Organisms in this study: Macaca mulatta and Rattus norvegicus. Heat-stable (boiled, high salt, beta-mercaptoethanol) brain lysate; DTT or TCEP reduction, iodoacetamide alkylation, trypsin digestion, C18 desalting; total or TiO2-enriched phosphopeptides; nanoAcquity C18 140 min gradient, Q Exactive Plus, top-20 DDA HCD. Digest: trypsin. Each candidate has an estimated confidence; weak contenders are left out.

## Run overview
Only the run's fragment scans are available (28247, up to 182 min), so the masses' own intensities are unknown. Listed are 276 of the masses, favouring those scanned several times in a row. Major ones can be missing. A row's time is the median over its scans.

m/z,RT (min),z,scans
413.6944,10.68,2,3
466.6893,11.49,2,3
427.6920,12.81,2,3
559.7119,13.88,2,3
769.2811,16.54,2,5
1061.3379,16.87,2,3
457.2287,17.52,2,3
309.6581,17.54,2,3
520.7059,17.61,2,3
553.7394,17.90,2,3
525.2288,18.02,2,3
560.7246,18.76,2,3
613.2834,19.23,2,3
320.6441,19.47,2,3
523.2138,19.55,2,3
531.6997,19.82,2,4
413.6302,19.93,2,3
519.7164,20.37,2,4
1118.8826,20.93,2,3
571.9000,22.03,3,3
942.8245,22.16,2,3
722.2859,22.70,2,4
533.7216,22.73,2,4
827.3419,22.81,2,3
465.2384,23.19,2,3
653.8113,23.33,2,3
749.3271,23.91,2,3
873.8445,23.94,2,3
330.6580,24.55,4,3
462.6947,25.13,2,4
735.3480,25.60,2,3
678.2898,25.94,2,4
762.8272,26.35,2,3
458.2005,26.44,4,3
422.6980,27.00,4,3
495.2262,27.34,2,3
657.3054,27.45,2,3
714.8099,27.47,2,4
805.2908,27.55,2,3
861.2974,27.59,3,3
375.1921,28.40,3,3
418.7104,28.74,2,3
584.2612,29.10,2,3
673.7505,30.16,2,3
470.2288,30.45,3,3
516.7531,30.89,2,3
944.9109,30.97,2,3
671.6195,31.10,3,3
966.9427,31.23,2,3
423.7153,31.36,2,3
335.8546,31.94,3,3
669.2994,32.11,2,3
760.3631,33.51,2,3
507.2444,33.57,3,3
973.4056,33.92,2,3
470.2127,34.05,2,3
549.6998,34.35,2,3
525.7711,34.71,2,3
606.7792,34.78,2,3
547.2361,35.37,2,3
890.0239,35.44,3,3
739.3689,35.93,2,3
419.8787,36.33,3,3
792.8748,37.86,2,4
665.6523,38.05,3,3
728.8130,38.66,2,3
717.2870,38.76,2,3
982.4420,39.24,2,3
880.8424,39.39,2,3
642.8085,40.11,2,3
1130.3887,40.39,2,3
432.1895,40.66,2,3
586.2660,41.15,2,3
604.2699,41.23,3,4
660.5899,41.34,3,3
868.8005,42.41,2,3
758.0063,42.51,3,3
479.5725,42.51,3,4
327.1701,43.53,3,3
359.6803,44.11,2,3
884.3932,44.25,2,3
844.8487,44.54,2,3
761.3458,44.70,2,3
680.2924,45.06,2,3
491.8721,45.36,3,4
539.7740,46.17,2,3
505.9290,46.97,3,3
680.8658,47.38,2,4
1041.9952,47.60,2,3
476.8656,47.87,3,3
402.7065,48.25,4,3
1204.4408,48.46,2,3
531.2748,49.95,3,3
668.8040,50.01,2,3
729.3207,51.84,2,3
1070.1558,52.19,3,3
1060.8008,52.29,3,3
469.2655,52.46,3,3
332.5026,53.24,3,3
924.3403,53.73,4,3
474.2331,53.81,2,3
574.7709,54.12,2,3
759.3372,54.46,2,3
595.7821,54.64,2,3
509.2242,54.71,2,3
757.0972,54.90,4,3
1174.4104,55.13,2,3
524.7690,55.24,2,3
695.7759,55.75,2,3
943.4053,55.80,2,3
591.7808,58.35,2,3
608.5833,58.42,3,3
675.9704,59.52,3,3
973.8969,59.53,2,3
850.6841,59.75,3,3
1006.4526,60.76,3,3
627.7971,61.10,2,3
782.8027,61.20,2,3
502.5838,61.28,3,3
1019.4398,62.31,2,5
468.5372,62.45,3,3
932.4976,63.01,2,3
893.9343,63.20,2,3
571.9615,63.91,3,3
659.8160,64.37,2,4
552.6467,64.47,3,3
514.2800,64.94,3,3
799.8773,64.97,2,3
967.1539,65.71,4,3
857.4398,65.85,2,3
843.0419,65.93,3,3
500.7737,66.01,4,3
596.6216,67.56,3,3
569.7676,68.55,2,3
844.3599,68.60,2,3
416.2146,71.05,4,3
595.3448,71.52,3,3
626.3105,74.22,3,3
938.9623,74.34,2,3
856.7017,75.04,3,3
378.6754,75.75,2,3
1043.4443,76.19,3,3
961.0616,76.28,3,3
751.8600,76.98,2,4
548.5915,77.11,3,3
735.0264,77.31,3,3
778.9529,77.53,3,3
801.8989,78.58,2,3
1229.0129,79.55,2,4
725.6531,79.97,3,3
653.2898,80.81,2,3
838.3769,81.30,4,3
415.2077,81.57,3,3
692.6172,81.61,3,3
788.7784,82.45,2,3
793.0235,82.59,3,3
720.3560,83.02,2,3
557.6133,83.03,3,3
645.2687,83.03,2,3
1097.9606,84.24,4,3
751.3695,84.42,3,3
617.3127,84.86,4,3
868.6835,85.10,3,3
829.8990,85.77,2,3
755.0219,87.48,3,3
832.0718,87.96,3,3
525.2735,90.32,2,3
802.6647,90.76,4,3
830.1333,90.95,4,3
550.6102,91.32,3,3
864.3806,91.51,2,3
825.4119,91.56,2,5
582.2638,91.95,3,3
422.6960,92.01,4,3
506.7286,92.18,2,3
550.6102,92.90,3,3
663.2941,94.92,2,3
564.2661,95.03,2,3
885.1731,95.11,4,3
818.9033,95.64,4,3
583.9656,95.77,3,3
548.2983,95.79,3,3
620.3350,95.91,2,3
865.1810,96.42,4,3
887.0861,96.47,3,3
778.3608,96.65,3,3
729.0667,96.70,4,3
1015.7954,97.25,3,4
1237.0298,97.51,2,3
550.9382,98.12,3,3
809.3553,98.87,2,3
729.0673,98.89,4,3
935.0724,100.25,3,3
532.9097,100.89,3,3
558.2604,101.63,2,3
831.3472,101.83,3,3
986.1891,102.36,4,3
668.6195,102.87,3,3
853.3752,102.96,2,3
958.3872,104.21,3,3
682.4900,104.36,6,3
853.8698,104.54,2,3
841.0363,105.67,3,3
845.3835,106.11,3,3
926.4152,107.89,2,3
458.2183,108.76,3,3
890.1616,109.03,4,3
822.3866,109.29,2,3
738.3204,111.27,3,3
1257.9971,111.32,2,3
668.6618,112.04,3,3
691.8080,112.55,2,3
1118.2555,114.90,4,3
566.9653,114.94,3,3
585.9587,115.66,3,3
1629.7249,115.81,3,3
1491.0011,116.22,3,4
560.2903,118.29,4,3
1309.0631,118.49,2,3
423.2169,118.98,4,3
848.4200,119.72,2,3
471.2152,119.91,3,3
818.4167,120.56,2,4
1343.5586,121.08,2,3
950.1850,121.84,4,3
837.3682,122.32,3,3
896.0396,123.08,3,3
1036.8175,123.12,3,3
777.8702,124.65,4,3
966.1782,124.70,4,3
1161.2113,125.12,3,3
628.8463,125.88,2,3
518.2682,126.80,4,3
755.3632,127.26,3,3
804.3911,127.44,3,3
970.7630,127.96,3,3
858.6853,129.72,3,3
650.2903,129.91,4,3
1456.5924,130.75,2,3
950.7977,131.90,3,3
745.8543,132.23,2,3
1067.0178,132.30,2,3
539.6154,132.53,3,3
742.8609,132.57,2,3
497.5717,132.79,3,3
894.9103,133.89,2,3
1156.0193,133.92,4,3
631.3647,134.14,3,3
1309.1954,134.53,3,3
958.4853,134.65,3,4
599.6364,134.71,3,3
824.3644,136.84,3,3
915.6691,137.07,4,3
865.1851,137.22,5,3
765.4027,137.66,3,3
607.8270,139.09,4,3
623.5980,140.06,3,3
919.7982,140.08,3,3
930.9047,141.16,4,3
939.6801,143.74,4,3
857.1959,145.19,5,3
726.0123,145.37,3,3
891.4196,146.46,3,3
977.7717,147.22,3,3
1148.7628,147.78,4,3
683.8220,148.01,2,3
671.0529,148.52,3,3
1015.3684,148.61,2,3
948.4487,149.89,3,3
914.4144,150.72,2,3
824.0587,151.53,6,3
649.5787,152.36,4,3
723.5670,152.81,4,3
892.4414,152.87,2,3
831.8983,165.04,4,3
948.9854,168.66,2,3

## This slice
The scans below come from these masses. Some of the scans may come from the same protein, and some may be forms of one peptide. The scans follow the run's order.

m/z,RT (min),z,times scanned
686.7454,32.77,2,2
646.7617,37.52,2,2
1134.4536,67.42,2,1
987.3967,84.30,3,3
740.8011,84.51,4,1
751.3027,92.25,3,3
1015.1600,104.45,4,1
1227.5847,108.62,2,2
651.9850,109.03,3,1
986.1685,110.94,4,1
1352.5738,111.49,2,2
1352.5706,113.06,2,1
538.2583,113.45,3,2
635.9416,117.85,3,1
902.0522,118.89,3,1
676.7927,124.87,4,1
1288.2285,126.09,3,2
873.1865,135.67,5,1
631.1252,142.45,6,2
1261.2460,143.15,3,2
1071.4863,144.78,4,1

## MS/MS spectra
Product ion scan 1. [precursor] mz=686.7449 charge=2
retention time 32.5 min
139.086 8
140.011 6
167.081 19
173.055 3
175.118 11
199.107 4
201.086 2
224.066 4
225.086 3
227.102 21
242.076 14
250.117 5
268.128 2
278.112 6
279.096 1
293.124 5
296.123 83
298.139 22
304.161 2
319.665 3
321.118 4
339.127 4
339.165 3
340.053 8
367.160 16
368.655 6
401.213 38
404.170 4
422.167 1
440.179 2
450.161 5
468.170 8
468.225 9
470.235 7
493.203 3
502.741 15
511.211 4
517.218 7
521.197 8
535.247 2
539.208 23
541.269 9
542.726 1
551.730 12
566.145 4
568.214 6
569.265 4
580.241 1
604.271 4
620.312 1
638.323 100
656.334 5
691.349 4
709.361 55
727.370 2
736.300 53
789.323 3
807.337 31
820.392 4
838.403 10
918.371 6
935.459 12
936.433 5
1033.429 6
Peptide call: DGS[Phospho]PEAPAS[Phospho]PER
Match confidence: almost certain, 99%
Matched peaks:
638.323 y6-H3PO4
709.361 y7-H3PO4
736.300 y6
401.213 y3
807.337 y7
539.208 b6-H3PO4
298.139 PEA internal
227.102 PE internal
242.076 b3-H3PO4
551.730 y10-H3PO4++
935.459 y9-H3PO4
175.118 y1
838.403 y8-H3PO4
541.269 y5-H3PO4
468.170 b5-H3PO4
340.053 b3
517.218 y9++
470.235 y4-H3PO4
368.655 y6++
568.214 y4
918.371 y8-H2O
1033.429 y9
199.107 PE-CO internal
339.127 b4-H3PO4
566.145 b5
404.170 y7++
789.323 y7-H2O
173.055 b2
319.665 y6-H3PO4++
201.086 EA internal
304.161 y2
580.241 y11-H3PO4++

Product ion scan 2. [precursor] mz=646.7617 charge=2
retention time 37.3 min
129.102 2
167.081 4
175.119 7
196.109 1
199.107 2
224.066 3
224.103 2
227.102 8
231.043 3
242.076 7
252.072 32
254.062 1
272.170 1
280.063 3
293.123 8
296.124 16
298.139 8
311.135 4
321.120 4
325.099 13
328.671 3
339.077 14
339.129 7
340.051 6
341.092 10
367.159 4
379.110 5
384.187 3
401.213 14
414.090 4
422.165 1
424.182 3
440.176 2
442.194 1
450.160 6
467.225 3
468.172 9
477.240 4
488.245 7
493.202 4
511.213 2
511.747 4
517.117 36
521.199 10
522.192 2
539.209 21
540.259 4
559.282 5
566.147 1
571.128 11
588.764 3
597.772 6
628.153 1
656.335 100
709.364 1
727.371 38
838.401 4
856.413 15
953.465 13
Compared with scan 1, this peptide measures about 79.97 Da lighter. Shared peaks include that scan's b3, b5, y1 and y3. Shifted by that mass, divided by the ion's charge: scan 1's y4 to 488.245, y6 to 656.335, y6++ to 328.671, y7 to 727.371, y9 to 953.465.
Peptide call: DGS[Phospho]PEAPASPER
Match confidence: almost certain, 99%
Matched peaks:
656.335 y6
727.371 y7
539.209 b6-H3PO4
856.413 y8
401.213 y3
953.465 y9
468.172 b5-H3PO4
227.102 PE internal
298.139 PEA internal
339.129 b4-H3PO4
242.076 b3-H3PO4
488.245 y4
175.119 y1
340.051 b3
597.772 precursor-H3PO4++
559.282 y5
477.240 y9++
838.401 y8-H2O
540.259 y11-H3PO4++
511.747 y10-H3PO4++
328.671 y6++
384.187 y3-NH3
199.107 PE-CO internal
709.364 y7-H2O
566.147 b5

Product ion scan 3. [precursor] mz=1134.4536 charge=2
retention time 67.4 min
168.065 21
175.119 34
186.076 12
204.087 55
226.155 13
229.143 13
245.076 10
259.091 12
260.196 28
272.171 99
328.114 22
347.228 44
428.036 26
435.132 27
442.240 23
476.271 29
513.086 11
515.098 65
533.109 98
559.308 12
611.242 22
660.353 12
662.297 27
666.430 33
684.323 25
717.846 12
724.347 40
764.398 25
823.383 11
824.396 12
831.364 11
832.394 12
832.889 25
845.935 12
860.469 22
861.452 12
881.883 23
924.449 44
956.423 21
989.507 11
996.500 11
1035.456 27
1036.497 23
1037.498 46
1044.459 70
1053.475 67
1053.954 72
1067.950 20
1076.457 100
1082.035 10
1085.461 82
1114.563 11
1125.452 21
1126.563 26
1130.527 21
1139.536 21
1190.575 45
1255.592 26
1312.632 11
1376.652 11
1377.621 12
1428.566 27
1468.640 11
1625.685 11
Peptide call: EESYES[Phospho]SGEHESLTM[Oxidation]ESLK
Match confidence: more likely than not, 65%
Could also be: EESYESS[Phospho]GEHESLTM[Oxidation]ESLK [less likely, 15%]
Matched peaks under the best match:
1085.461 precursor-H3PO4++
1190.575 y10
347.228 y3
724.347 y6
476.271 y4
260.196 y2
1036.497 y9-NH3
328.114 b3-H2O
860.469 y8-CH4SO
956.423 y17-H3PO4++
1125.452 precursor-H2O++
259.091 b2
660.353 y6-CH4SO
559.308 y5-CH4SO
1312.632 y12-CH4SO
831.364 y15-H3PO4++
989.507 y9-CH4SO
1376.652 y12

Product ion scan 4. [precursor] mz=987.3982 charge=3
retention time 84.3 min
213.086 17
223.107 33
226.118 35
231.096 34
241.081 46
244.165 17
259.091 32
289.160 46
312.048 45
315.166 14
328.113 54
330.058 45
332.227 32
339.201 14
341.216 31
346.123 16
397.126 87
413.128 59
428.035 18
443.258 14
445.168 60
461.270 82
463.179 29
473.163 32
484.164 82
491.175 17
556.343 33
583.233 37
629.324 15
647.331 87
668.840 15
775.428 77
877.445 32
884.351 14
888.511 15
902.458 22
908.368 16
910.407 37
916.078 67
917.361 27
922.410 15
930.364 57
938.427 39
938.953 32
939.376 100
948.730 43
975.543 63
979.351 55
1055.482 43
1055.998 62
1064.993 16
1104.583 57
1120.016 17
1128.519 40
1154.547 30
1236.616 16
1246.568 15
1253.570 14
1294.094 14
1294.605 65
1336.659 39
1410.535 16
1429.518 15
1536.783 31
Peptide call: EESYES[Phospho]S[Phospho]GEHESLTMESLKADEGKK
Match confidence: more likely than not, 75%
Matched peaks:
647.331 y6
461.270 y4
775.428 y7
975.543 y9
1104.583 y10
328.113 b3-H2O
241.081 b2-H2O
1336.659 y12
231.096 a2
332.227 y3
259.091 b2
1536.783 y14
491.175 b4-H2O
346.123 b3
668.840 y12++
629.324 y6-H2O
888.511 y8
315.166 y6-H2O++
443.258 y4-H2O

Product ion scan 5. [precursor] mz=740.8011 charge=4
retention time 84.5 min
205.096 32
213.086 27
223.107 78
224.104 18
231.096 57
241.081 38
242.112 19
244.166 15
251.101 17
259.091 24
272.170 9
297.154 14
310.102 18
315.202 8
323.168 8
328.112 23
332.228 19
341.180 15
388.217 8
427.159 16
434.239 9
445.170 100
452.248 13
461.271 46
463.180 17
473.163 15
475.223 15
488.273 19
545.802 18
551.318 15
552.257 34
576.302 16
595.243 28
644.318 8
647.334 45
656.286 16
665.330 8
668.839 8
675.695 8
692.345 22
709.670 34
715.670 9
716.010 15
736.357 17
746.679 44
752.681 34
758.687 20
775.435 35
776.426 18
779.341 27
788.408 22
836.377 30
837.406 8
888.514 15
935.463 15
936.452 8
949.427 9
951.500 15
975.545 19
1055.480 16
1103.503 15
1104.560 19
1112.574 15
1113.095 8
Peptide call: EESYES[Phospho]SGEHES[Phospho]LTMESLKADEGKK
Match confidence: less likely, 20%
Could also be: EES[Phospho]YES[Phospho]SGEHESLTMESLKADEGKK [less likely, 15%]; EESYES[Phospho]S[Phospho]GEHESLTMESLKADEGKK [less likely, 15%]; EES[Phospho]YESSGEHES[Phospho]LTMESLKADEGKK [less likely, 15%]
Matched peaks under the best match:
231.096 a2
461.271 y4
647.334 y6
241.081 b2-H2O
775.435 y7
259.091 b2
328.112 b3-H2O
975.545 y9
332.228 y3
488.273 y9++
576.302 y5
475.223 LTME internal
888.514 y8
388.217 y7++
315.202 y3-NH3
668.839 y12++

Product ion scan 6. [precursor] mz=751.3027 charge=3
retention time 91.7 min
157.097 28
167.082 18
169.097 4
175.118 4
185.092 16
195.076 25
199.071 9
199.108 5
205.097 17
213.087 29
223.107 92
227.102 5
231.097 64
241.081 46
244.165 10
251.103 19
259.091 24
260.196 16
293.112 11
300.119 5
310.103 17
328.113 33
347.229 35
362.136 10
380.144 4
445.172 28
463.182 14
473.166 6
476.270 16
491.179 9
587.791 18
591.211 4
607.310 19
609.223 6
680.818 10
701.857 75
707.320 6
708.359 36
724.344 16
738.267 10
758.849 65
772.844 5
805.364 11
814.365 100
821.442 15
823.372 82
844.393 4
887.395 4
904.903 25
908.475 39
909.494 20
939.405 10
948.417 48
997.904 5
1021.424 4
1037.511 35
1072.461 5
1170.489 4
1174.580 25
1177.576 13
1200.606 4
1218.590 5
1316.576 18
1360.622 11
Peptide call: EESYES[Phospho]SGEHESLTMESLK
Match confidence: highly likely, 90%
Could also be: EESYESS[Phospho]GEHESLTMESLK [less likely, 5%]
Matched peaks under the best match:
223.107 SY-CO internal
823.372 y15-H3PO4++
758.849 y14-H3PO4++
231.097 a2
948.417 y17-H3PO4++
241.081 b2-H2O
908.475 y8
708.359 y6
1037.511 y9
347.229 y3
328.113 b3-H2O
1174.580 y10
904.903 y16-H3PO4++
259.091 b2
607.310 y5
251.103 SY internal
587.791 y10++
724.344 y13++
260.196 y2
476.270 y4
821.442 y7
293.112 YE internal
362.136 TME internal
680.818 y12++
491.179 b4-H2O
380.144 ESY internal

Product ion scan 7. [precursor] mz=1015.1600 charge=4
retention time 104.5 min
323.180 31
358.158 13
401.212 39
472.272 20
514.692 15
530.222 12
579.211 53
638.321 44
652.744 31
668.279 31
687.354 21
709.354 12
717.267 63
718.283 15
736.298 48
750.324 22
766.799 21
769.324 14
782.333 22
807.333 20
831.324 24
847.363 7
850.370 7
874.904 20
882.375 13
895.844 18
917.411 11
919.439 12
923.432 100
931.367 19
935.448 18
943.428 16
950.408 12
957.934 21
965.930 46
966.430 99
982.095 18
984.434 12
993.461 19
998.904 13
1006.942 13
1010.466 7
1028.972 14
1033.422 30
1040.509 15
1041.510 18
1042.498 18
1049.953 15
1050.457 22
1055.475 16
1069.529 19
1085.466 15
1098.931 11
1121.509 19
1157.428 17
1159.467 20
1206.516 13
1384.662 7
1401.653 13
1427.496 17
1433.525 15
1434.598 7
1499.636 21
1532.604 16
Relative to scan 1, this peptide measures about 2685.14 Da heavier. The peaks in common include scan 1's y3, y6, y7 and y9.
Peptide call: RPS[Phospho]PHDEEEFEVEEAAEAQAEPKDGS[Phospho]PEAPAS[Phospho]PER
Match confidence: highly likely, 95%
Matched peaks:
717.267 b11++
579.211 b9++
736.298 y6
638.321 y6-H3PO4
401.212 y3
668.279 b11-H3PO4++
652.744 b10++
323.180 b3-H3PO4
1033.422 y9
831.324 b13++
750.324 y14-H3PO4++
782.333 b13-H3PO4++
1050.457 y20-H3PO4++ isotope
766.799 b12++
1499.636 y14-H3PO4
807.333 y7
1159.467 y11-H3PO4
931.367 b15++
895.844 b14++
935.448 y9-H3PO4
1157.428 b9
1532.604 b12
718.283 y6-H2O
1433.525 b11
1085.466 y21-H3PO4++
514.692 b8++
1049.953 y20-H3PO4++
1206.516 b10-H3PO4
358.158 EVE internal
998.904 y18++
882.375 b15-H3PO4++
709.354 y7-H3PO4
530.222 b9-H3PO4++
1098.931 y20++
1434.598 b12-H3PO4
850.370 y16-H3PO4++

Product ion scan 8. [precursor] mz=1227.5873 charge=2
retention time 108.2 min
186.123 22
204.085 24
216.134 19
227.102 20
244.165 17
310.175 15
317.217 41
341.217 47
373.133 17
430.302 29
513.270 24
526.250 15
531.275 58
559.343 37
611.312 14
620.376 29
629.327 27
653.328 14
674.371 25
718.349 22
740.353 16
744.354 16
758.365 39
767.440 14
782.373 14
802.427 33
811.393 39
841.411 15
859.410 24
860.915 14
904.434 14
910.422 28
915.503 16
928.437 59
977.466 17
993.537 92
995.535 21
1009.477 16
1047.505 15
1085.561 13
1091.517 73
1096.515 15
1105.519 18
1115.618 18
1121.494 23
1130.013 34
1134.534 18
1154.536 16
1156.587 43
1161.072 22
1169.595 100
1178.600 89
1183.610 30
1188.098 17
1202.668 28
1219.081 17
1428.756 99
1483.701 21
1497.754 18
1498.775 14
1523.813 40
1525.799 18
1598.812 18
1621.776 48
Peptide call: ADEGKKETS[Phospho]PESSLIQDEIAVK
Match confidence: almost certain, 98%
Matched peaks:
1428.756 y13
1178.600 precursor-H3PO4++
928.437 b9-H3PO4
317.217 y3
758.365 b7
559.343 y5
802.427 y7
430.302 y4
1202.668 y11
629.327 b6
674.371 y6
859.410 b8
186.123 GK internal
227.102 PE internal
1115.618 y10
1598.812 y15-H3PO4
1134.534 y20++
1497.754 y14-H3PO4
1219.081 precursor-NH3++
977.466 y17++
373.133 b4
915.503 y8
1154.536 b21++
740.353 b7-H2O
841.411 b8-H2O
904.434 y16-H2O++
611.312 b6-H2O
1085.561 y20-H3PO4++

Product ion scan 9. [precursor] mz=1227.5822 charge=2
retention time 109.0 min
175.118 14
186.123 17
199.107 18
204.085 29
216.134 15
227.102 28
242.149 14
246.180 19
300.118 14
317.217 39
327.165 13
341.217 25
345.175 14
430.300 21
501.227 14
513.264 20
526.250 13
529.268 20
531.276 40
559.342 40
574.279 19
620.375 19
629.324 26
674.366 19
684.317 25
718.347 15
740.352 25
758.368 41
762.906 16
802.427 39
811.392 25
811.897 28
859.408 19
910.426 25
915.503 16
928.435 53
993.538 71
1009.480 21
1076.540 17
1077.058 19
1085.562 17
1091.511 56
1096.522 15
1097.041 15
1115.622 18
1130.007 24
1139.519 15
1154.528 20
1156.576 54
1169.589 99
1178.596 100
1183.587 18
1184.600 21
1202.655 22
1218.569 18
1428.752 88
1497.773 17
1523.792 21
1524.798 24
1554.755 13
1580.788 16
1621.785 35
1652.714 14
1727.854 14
Same precursor as scan 8. Recurring here: that scan's y4, y5, y6, y7, y8, y10, y11 and y13.
Peptide call: ADEGKKETS[Phospho]PESSLIQDEIAVK
Match confidence: almost certain, 99%
Matched peaks:
1178.596 precursor-H3PO4++
1428.752 y13
928.435 b9-H3PO4
758.368 b7
559.342 y5
802.427 y7
317.217 y3
227.102 PE internal
629.324 b6
740.352 b7-H2O
1202.655 y11
430.300 y4
1154.528 b21++
859.408 b8
674.366 y6
246.180 y2
1115.622 y10
199.107 PE-CO internal
1218.569 precursor-H2O++
1497.773 y14-H3PO4
1085.562 y20-H3PO4++
186.123 GK internal
915.503 y8
501.227 b5
1727.854 y16-H3PO4
242.149 IQ internal
1554.755 b15-H3PO4

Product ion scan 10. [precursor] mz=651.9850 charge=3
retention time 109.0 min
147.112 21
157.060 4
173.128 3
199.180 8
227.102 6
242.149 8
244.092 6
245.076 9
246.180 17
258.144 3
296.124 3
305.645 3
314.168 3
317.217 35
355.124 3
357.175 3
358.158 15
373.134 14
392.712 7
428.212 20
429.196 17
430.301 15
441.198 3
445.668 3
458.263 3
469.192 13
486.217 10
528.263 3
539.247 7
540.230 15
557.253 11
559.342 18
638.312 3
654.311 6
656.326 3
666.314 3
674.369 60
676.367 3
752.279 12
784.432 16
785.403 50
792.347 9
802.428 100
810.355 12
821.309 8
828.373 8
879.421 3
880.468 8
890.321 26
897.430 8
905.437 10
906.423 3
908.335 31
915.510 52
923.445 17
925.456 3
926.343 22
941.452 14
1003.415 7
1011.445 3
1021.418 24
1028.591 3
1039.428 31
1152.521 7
Against scan 9, this peptide measures about 500.22 Da lighter. Shared peaks include scan 9's y2, y3, y4, y5, y6, y7 and y8. Moved by the same mass: scan 9's b7 to 258.144 (b2 here).
Peptide call: KETS[Phospho]PESSLIQDEIAVK
Match confidence: highly likely, 85%
Could also be: KET[Phospho]SPESSLIQDEIAVK [less likely, 15%]
Matched peaks under the best match:
802.428 y7
674.369 y6
915.510 y8
785.403 y7-NH3
317.217 y3
1039.428 b9
908.335 b8-H2O
1021.418 b9-H2O
926.343 b8
147.112 y1
428.212 b4-H3PO4
559.342 y5
429.196 DEIA internal
246.180 y2
358.158 DEI internal
430.301 y4
941.452 b9-H3PO4
373.134 QDE internal
810.355 b14-H2O++
752.279 b6
486.217 IQDE internal
245.076 DE internal
821.309 b7-H2O
242.149 IQ internal
828.373 b8-H3PO4
1152.521 b10
392.712 y7-H2O++
227.102 PE internal
244.092 QD internal
654.311 b6-H3PO4
1028.591 y9
314.168 EIA internal
355.124 QDE-H2O internal
258.144 b2
357.175 IQD internal
458.263 y8++

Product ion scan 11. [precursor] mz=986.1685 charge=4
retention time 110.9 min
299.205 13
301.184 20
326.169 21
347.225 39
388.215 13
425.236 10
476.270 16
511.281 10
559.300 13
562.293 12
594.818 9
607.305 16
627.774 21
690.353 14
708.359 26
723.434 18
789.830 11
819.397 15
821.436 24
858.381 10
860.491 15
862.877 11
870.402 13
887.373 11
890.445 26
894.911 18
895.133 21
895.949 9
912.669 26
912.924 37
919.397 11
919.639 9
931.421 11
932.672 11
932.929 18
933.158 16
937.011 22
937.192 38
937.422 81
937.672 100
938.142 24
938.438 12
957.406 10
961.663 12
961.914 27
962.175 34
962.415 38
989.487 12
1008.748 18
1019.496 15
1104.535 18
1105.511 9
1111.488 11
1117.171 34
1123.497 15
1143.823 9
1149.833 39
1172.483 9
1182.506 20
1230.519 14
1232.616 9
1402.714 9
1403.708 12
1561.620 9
Peptide call: VAKPDLVHQEAVDKEES[Phospho]YES[Phospho]SGEHES[Phospho]LTMESLK
Match confidence: less likely, 25%
Could also be: VAKPDLVHQEAVDKEESYES[Phospho]S[Phospho]GEHES[Phospho]LTMESLK [less likely, 20%]; VAKPDLVHQEAVDKEES[Phospho]YESS[Phospho]GEHES[Phospho]LTMESLK [less likely, 15%]; VAKPDLVHQEAVDKEES[Phospho]Y[Phospho]ESSGEHES[Phospho]LTMESLK [less likely, 10%]
Matched peaks under the best match:
347.225 y3
961.914 precursor-H3PO4++++ isotope
890.445 y8-H3PO4
708.359 y6
821.436 y7
627.774 y10++
326.169 PDL internal
723.434 b7
607.305 y5
476.270 y4
860.491 b8
1019.496 y9-H3PO4
690.353 y6-H2O
299.205 b3
559.300 b10++
562.293 PDLVH internal
961.663 precursor-H3PO4++++
1403.708 b13 isotope
425.236 PDLV internal
511.281 b5
1402.714 b13
594.818 b11++

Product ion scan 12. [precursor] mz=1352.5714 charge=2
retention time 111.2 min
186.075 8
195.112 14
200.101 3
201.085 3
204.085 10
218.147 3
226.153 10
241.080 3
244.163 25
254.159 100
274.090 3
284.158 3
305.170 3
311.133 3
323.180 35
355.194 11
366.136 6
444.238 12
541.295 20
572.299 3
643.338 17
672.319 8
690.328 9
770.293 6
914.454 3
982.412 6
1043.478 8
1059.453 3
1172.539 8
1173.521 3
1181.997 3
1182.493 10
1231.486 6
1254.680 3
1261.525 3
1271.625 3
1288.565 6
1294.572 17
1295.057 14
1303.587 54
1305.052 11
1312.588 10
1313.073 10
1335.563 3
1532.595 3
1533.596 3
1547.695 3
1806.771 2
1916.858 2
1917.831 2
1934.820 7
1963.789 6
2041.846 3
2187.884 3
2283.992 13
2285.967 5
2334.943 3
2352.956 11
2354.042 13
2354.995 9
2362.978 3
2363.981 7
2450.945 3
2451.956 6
Peptide call: RPS[Phospho]PHDEEEFEVEEAAEAQAEPK
Match confidence: almost certain, 99%
Matched peaks:
254.159 b2
1303.587 precursor-H3PO4++
323.180 b3-H3PO4
244.163 y2
643.338 y6
2283.992 y20
444.238 y4
355.194 y3-H2O
2352.956 y21-H3PO4
226.153 y2-H2O
1043.478 y10
672.319 b6-H3PO4
1172.539 y11
1934.820 y17
2363.981 b21-H3PO4 isotope
770.293 b6
1963.789 b17-H3PO4
2451.956 y21 isotope
982.412 b17-H3PO4++
1335.563 b11-H3PO4
1533.596 b12 isotope
914.454 y9
2362.978 b21-H3PO4
572.299 y5
2450.945 y21
1059.453 b9-H3PO4
1532.595 b12
1181.997 b21-H3PO4++
1547.695 y14
1271.625 y12
200.101 AQ internal
201.085 EA internal
1917.831 y17-NH3
1916.858 y17-H2O

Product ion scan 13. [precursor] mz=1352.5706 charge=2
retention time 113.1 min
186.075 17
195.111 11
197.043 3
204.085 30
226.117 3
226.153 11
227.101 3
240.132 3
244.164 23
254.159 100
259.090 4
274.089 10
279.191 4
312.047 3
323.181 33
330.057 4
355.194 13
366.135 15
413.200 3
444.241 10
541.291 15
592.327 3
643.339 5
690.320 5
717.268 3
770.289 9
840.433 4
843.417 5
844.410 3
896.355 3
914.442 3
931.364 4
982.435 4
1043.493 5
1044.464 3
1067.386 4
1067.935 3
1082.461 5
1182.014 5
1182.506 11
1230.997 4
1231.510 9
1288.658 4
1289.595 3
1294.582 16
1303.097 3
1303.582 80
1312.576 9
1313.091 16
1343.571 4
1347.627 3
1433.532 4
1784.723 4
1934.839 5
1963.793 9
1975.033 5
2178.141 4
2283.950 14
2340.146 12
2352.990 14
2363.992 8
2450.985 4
Same precursor as scan 12, but 2 min later. Recurring here: scan 12's y2, y4, y6, y9, y10, y17, y20 and y21.
Peptide call: RPS[Phospho]PHDEEEFEVEEAAEAQAEPK
Match confidence: highly likely, 90%
Matched peaks:
254.159 b2
1303.582 precursor-H3PO4++
323.181 b3-H3PO4
244.164 y2
2283.950 y20
2352.990 y21-H3PO4
355.194 y3-H2O
1182.506 b21-H3PO4++ isotope
226.153 y2-H2O
444.241 y4
770.289 b6
1963.793 b17-H3PO4
1934.839 y17
1043.493 y10
843.417 y8
643.339 y6
1182.014 b21-H3PO4++
1230.997 b21++
1433.532 b11
259.090 EE internal
931.364 b15++
2450.985 y21
1343.571 precursor-H2O++
227.101 EP internal
914.442 y9
717.268 b11++

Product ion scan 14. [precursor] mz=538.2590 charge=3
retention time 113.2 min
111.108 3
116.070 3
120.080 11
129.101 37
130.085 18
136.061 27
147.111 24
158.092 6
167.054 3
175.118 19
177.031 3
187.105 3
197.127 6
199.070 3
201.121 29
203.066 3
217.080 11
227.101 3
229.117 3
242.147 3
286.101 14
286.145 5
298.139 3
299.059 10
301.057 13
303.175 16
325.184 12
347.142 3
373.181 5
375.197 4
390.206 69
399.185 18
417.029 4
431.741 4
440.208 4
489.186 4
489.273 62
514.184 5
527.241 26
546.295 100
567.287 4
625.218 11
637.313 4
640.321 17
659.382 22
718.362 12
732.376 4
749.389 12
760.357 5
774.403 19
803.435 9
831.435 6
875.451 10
Peptide call: SDT[Phospho]LQITDLGVSGAR
Match confidence: more likely than not, 75%
Could also be: S[Phospho]DTLQITDLGVSGAR [less likely, 20%]
Matched peaks under the best match:
546.295 y6
390.206 y4
489.273 y5
201.121 DL-CO internal
527.241 b5-H3PO4
659.382 y7
175.118 y1
774.403 y8
399.185 b4-H3PO4
640.321 b6-H3PO4
303.175 y3
286.101 b3-H3PO4
625.218 b5
217.080 TD internal
875.451 y9
158.092 y1-NH3
373.181 y4-NH3
286.145 y3-NH3
229.117 DL internal
199.070 TD-H2O internal
187.105 VS internal
203.066 b2
242.147 LQ internal

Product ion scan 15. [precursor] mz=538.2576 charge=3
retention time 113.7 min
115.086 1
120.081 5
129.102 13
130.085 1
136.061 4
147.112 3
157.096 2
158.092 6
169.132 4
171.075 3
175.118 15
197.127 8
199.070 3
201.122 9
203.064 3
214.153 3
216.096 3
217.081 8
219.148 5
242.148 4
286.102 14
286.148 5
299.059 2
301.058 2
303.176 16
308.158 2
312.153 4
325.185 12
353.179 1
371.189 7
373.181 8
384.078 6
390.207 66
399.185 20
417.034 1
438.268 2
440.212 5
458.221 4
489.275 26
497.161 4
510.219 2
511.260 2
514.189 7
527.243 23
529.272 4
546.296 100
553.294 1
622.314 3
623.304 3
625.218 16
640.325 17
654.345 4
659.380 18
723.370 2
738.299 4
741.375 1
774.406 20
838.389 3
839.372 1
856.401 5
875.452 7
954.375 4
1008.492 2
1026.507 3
Peptide call: SDT[Phospho]LQITDLGVSGAR
Match confidence: more likely than not, 75%
Could also be: S[Phospho]DTLQITDLGVSGAR [less likely, 20%]
Matched peaks under the best match:
546.296 y6
390.207 y4
489.275 y5
527.243 b5-H3PO4
399.185 b4-H3PO4
774.406 y8
659.380 y7
640.325 b6-H3PO4
625.218 b5
303.176 y3
175.118 y1
286.102 b3-H3PO4
129.102 GV-CO internal
217.081 TD internal
373.181 y4-NH3
875.452 y9
384.078 b3
158.092 y1-NH3
856.401 b8-H3PO4
286.148 y3-NH3
738.299 b6
954.375 b8
529.272 y6-NH3
242.148 LQ internal
497.161 b4
458.221 QITD internal
203.064 b2
1026.507 b10-H3PO4
214.153 LQ-CO internal
216.096 SGA internal
199.070 TD-H2O internal
157.096 GV internal
741.375 b7-H3PO4

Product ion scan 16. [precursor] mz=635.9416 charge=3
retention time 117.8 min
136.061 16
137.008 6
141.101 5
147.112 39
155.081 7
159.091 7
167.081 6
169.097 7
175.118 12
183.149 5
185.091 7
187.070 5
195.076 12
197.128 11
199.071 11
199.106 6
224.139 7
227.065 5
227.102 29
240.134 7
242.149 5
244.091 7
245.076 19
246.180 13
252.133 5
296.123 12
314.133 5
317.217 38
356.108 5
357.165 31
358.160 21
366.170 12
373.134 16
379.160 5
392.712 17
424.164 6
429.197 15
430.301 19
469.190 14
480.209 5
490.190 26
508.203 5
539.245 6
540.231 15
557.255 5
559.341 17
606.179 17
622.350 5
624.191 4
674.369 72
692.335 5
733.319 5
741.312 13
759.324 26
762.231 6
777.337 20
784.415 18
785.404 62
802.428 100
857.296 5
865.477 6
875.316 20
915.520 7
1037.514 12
Peptide call: ETS[Phospho]PESS[Phospho]LIQDEIAVK
Match confidence: about even, 40%
Could also be: ETS[Phospho]PES[Phospho]SLIQDEIAVK [less likely, 25%]; ET[Phospho]S[Phospho]PESSLIQDEIAVK [less likely, 20%]; ET[Phospho]SPESS[Phospho]LIQDEIAVK [less likely, 5%]
Matched peaks under the best match:
802.428 y7
674.369 y6
785.404 y7-NH3
147.112 y1
317.217 y3
227.102 PE internal
358.160 DEI internal
430.301 y4
245.076 DE internal
784.415 y7-H2O
559.341 y5
606.179 b5-H2O
392.712 y7-H2O++
373.134 QDE internal
429.197 DEIA internal
246.180 y2
296.123 PES-H2O internal
244.091 QD internal
915.520 y8
199.106 PE-CO internal
227.065 DE-H2O internal
314.133 PES internal
242.149 IQ internal
624.191 b5

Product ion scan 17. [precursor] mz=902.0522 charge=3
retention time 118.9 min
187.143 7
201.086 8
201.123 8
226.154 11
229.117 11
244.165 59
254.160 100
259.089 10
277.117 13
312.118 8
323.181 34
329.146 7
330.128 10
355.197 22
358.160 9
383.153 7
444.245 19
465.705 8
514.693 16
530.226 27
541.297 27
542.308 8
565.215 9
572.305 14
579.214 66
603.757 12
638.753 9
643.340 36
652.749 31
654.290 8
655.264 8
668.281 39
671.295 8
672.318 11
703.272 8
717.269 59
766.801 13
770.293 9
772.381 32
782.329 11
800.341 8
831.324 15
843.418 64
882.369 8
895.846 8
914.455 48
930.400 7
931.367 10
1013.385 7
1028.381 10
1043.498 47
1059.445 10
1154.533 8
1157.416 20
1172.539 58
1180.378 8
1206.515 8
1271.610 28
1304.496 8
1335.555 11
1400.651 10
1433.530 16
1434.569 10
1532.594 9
Same neutral mass as scan 12, in a different charge state, but 8 min later. The peaks in common include scan 12's y2, y4, y5, y6, y9, y10, y11 and y12.
Peptide call: RPS[Phospho]PHDEEEFEVEEAAEAQAEPK
Match confidence: almost certain, 99%
Matched peaks:
254.160 b2
579.214 b9++
843.418 y8
244.165 y2
717.269 b11++
1172.539 y11
914.455 y9
1043.498 y10
668.281 b11-H3PO4++
643.340 y6
323.181 b3-H3PO4
772.381 y7
652.749 b10++
1271.610 y12
530.226 b9-H3PO4++
355.197 y3-H2O
1157.416 b9
444.245 y4
514.693 b8++
1433.530 b11
831.324 b13++
572.305 y5
766.801 b12++
277.117 EF internal
603.757 b10-H3PO4++
229.117 EV internal
226.154 y2-H2O
1335.555 b11-H3PO4
672.318 b6-H3PO4
782.329 b13-H3PO4++
1059.445 b9-H3PO4
1400.651 y13
931.367 b15++
330.128 EEA internal
1028.381 b8
1532.594 b12
770.293 b6
358.160 EVE internal
1154.533 y11-H2O
201.086 EA internal
1304.496 b10
312.118 EEA-H2O internal
465.705 b8-H3PO4++
655.264 b5
201.123 EV-CO internal
895.846 b14++
1206.515 b10-H3PO4
882.369 b15-H3PO4++
930.400 b8-H3PO4
329.146 EAQ internal

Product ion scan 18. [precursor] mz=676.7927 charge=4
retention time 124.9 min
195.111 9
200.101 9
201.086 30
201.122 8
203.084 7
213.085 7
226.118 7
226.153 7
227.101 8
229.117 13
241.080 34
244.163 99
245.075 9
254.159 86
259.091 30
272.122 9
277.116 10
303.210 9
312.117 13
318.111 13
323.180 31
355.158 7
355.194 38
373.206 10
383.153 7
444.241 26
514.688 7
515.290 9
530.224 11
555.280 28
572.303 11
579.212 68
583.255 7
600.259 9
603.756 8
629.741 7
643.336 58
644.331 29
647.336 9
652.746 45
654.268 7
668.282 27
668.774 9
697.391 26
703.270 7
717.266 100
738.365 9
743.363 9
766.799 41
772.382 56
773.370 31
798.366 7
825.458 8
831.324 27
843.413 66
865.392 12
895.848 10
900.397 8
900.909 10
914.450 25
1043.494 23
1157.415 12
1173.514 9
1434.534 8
The same neutral mass as scan 17, at another charge, but 6 min later. Recurring here: scan 17's y2, y4, y5, y6, y7, y8, y9 and y10.
Peptide call: RPS[Phospho]PHDEEEFEVEEAAEAQAEPK
Match confidence: almost certain, 99%
Matched peaks:
717.266 b11++
244.163 y2
254.159 b2
579.212 b9++
843.413 y8
643.336 y6
772.382 y7
652.746 b10++
766.799 b12++
355.194 y3-H2O
241.080 EE-H2O internal
323.180 b3-H3PO4
259.091 EE internal
201.086 EA internal
831.324 b13++
668.282 b11-H3PO4++
444.241 y4
914.450 y9
1043.494 y10
229.117 EV internal
1157.415 b9
530.224 b9-H3PO4++
572.303 y5
373.206 y3
277.116 EF internal
895.848 b14++
245.075 DE internal
200.101 AQ internal
272.122 EAA internal
201.122 EV-CO internal
227.101 EP internal
603.756 b10-H3PO4++
226.153 y2-H2O
514.688 b8++

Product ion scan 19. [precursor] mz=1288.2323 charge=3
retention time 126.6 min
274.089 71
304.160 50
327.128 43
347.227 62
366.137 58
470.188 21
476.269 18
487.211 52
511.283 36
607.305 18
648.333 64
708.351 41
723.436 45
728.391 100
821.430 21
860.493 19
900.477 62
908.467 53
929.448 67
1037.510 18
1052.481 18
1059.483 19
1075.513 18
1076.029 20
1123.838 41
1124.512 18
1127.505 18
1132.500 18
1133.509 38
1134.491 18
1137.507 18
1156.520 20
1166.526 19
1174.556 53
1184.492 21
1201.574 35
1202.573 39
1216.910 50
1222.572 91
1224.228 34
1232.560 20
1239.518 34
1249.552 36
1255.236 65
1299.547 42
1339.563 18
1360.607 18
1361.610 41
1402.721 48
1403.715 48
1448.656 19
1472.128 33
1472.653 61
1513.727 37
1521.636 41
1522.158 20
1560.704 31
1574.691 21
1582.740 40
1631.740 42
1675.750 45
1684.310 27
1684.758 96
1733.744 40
Peptide call: VAKPDLVHQEAVDKEES[Phospho]YESS[Phospho]GEHESLTMESLK selected as M+1
Match confidence: about even, 50%
Could also be: VAKPDLVHQEAVDKEES[Phospho]YES[Phospho]SGEHESLTMESLK selected as M+1 [less likely, 30%]
Matched peaks under the best match:
929.448 b17-H3PO4++
1255.236 precursor-H3PO4+++
347.227 y3
908.467 y8
1174.556 y10
304.160 y5++
1403.715 b13 isotope
1402.721 b13
723.436 b7
708.351 y6
511.283 b5
1472.128 b26-H3PO4++
821.430 y7
860.493 b8
607.305 y5
1075.513 b19-H3PO4++
1124.512 b19++
476.269 y4
1037.510 y9

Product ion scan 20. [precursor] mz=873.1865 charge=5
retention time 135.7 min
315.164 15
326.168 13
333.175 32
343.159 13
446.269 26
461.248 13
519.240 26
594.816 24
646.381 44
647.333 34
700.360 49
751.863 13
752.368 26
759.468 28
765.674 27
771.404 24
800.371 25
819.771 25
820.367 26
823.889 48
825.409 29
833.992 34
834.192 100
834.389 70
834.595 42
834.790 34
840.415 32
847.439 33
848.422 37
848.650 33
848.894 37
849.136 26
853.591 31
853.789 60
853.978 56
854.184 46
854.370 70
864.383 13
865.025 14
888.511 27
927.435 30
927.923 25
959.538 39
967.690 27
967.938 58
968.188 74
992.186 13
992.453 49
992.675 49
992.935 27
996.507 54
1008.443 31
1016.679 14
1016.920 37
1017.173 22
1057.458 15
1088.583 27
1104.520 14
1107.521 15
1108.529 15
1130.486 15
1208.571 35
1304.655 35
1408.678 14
Peptide call: VAKPDLVHQEAVDKEES[Phospho]YES[Phospho]SGEHESLTMESLKADEGK
Match confidence: less likely, 15%
Could also be: VAKPDLVHQEAVDKEES[Phospho]YESS[Phospho]GEHESLTMESLKADEGK [less likely, 10%]; VAKPDLVHQEAVDKEESYES[Phospho]S[Phospho]GEHESLTMESLKADEGK [less likely, 10%]
Matched peaks under the best match:
853.789 precursor-H3PO4^5 isotope
1304.655 y12-NH3
1208.571 y11
647.333 y6
847.439 y8
333.175 y3
853.591 precursor-H3PO4^5
519.240 y5
594.816 b11++
315.164 y3-H2O
1108.529 y10 isotope
1107.521 y10
1408.678 y13
326.168 y9+++

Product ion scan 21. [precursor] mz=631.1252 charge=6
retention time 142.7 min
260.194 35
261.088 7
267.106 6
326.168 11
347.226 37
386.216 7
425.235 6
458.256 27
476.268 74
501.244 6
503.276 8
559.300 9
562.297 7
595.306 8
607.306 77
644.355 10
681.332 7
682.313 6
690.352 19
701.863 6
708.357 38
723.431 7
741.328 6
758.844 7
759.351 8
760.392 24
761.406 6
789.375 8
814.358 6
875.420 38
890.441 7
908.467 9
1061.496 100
Peptide call: VAKPDLVHQEAVDKEESYES[Phospho]SGEHESLTMESLK
Match confidence: about even, 40%
Could also be: VAKPDLVHQEAVDKEESYESS[Phospho]GEHESLTMESLK [less likely, 35%]; VAKPDLVHQEAVDKEESYESSGEHES[Phospho]LTMESLK [less likely, 10%]; VAKPDLVHQEAVDKEES[Phospho]YESSGEHESLTMESLK [less likely, 10%]
Matched peaks under the best match:
607.306 y5
476.268 y4
708.357 y6
347.226 y3
260.194 y2
458.256 y4-H2O
690.352 PDLVHQ internal
326.168 PDL internal
644.355 b12++
559.300 b10++
908.467 y8
759.351 y14-H3PO4++ isotope
562.297 PDLVH internal
261.088 ME internal
723.431 b7
758.844 y14-H3PO4++
425.235 PDLV internal
701.863 b13++
267.106 EH internal

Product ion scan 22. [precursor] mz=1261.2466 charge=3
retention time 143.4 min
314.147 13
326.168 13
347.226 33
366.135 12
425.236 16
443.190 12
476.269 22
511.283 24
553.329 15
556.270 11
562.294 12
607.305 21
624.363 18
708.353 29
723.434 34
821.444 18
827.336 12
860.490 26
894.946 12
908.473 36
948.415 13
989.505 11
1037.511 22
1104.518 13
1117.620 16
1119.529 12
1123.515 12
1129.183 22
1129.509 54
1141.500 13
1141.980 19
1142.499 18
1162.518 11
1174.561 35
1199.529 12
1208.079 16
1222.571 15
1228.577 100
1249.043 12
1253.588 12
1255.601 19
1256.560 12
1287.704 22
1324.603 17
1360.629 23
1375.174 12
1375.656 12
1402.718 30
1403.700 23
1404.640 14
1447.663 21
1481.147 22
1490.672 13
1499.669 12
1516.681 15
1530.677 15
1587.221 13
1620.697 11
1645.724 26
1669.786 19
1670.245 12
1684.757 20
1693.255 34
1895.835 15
Relative to scan 6, the neutral mass is about 1529.83 Da heavier. Recurring here: scan 6's y3, y4, y5, y6, y7, y8, y9 and y10.
Peptide call: VAKPDLVHQEAVDKEESYES[Phospho]SGEHESLTMESLK
Match confidence: more likely than not, 75%
Could also be: VAKPDLVHQEAVDKEESYESS[Phospho]GEHESLTMESLK [less likely, 20%]; VAKPDLVHQEAVDKEES[Phospho]YESSGEHESLTMESLK [less likely, 5%]
Matched peaks under the best match:
1228.577 precursor-H3PO4+++
908.473 y8
1174.561 y10
1693.255 y30-H3PO4++
723.434 b7
347.226 y3
1402.718 b13
708.353 y6
860.490 b8
1645.724 y15-H3PO4
511.283 b5
1360.629 y12
1481.147 b26++
1037.511 y9
476.269 y4
1287.704 b12
1447.663 y13
607.305 y5
821.444 y7
624.363 b6
425.236 PDLV internal
1895.835 y17-H3PO4
1516.681 y14-H3PO4
1530.677 y27-H3PO4++
1587.221 y28-H3PO4++
1141.500 y20-H3PO4++
326.168 PDL internal
948.415 y17-H3PO4++
562.294 PDLVH internal
894.946 b16++

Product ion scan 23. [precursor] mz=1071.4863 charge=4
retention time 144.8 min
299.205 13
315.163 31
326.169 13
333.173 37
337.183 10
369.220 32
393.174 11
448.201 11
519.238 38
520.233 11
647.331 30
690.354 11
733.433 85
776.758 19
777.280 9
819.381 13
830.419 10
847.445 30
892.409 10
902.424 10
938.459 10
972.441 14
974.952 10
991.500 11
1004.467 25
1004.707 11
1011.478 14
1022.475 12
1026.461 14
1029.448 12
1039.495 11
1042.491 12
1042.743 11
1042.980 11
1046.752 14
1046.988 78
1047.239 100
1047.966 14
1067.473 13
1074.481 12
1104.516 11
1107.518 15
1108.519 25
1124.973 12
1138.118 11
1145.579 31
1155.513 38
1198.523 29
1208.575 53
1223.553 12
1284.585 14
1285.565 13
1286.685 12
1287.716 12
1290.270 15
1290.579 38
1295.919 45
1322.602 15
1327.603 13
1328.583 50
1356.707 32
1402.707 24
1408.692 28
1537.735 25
Peptide call: VAKPDLVHQEAVDKEESYES[Phospho]SGEHESLTMESLKADEGK selected as M+1
Match confidence: about even, 40%
Could also be: VAKPDLVHQEAVDKEESYESS[Phospho]GEHESLTMESLKADEGK selected as M+1 [less likely, 25%]; VAKPDLVHQEAVDKEES[Phospho]YESSGEHESLTMESLKADEGK selected as M+1 [less likely, 20%]
Matched peaks under the best match:
1208.575 y11
1328.583 y35+++
519.238 y5
333.173 y3
315.163 y3-H2O
647.331 y6
847.445 y8
1198.523 y22-H3PO4++
1408.692 y13
1108.519 y10 isotope
1537.735 y14
1402.707 b13
1107.518 y10
1046.752 precursor-H3PO4++++
1011.478 b18-NH3++
299.205 b3
326.169 y9+++
1287.716 b12
448.201 y4
690.354 PDLVHQ internal
938.459 b17++
902.424 y16++
830.419 y8-NH3

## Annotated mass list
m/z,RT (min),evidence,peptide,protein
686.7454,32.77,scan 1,DGS[Phospho]PEAPAS[Phospho]PER,Microtubule-associated protein (G7N8T0)
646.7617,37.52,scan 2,DGS[Phospho]PEAPASPER,Microtubule-associated protein (G7N8T0)
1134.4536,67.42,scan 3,EESYES[Phospho]SGEHESLTM[Oxidation]ESLK (site uncertain),Microtubule-associated protein (G7N8T0)
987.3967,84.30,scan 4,EESYES[Phospho]S[Phospho]GEHESLTMESLKADEGKK (uncertain),"Microtubule-associated protein (G7N8T0), if the peptide is right"
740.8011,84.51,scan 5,EESYES[Phospho]SGEHES[Phospho]LTMESLKADEGKK (only a guess),"Microtubule-associated protein (G7N8T0), if the peptide is right"
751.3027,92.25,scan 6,EESYES[Phospho]SGEHESLTMESLK (site uncertain),Microtubule-associated protein (G7N8T0)
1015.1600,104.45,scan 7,RPS[Phospho]PHDEEEFEVEEAAEAQAEPKDGS[Phospho]PEAPAS[Phospho]PER,Microtubule-associated protein (G7N8T0)
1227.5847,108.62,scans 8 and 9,ADEGKKETS[Phospho]PESSLIQDEIAVK,Microtubule-associated protein (G7N8T0)
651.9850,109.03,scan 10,KETS[Phospho]PESSLIQDEIAVK (site uncertain),Microtubule-associated protein (G7N8T0)
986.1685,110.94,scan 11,VAKPDLVHQEAVDKEES[Phospho]YES[Phospho]SGEHES[Phospho]LTMESLK (only a guess),"Microtubule-associated protein (G7N8T0), if the peptide is right"
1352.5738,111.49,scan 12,RPS[Phospho]PHDEEEFEVEEAAEAQAEPK,Microtubule-associated protein (G7N8T0)
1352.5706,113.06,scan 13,RPS[Phospho]PHDEEEFEVEEAAEAQAEPK,Microtubule-associated protein (G7N8T0)
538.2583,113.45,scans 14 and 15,SDT[Phospho]LQITDLGVSGAR (site uncertain),Microtubule-associated protein (G7N8T0)
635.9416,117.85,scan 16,ETS[Phospho]PESS[Phospho]LIQDEIAVK (site uncertain),Microtubule-associated protein (G7N8T0)
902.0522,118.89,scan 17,RPS[Phospho]PHDEEEFEVEEAAEAQAEPK,Microtubule-associated protein (G7N8T0)
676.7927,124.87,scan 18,RPS[Phospho]PHDEEEFEVEEAAEAQAEPK,Microtubule-associated protein (G7N8T0)
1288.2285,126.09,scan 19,VAKPDLVHQEAVDKEES[Phospho]YESS[Phospho]GEHESLTMESLK selected as M+1 (uncertain),"Microtubule-associated protein (G7N8T0), if the peptide is right"
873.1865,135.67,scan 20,VAKPDLVHQEAVDKEES[Phospho]YES[Phospho]SGEHESLTMESLKADEGK (only a guess),"Microtubule-associated protein (G7N8T0), if the peptide is right"
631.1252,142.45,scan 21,VAKPDLVHQEAVDKEESYES[Phospho]SGEHESLTMESLK (site uncertain),Microtubule-associated protein (G7N8T0)
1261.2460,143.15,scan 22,VAKPDLVHQEAVDKEESYES[Phospho]SGEHESLTMESLK (site uncertain),Microtubule-associated protein (G7N8T0)
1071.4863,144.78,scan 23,VAKPDLVHQEAVDKEESYES[Phospho]SGEHESLTMESLKADEGK selected as M+1 (site uncertain),Microtubule-associated protein (G7N8T0)

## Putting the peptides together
- Scans 1, 2, 3, 6, 7, 8, 9, 10, 12, 13, 14, 15, 16, 17, 18, 21, 22 and 23: 10 peptides of Microtubule-associated protein (EGK_04746, G7N8T0). These scans cover residues 1114-1168, 1252-1266 and 1322-1356 of its 1827 residues. Scans 4, 5, 11, 19 and 20 may belong here too.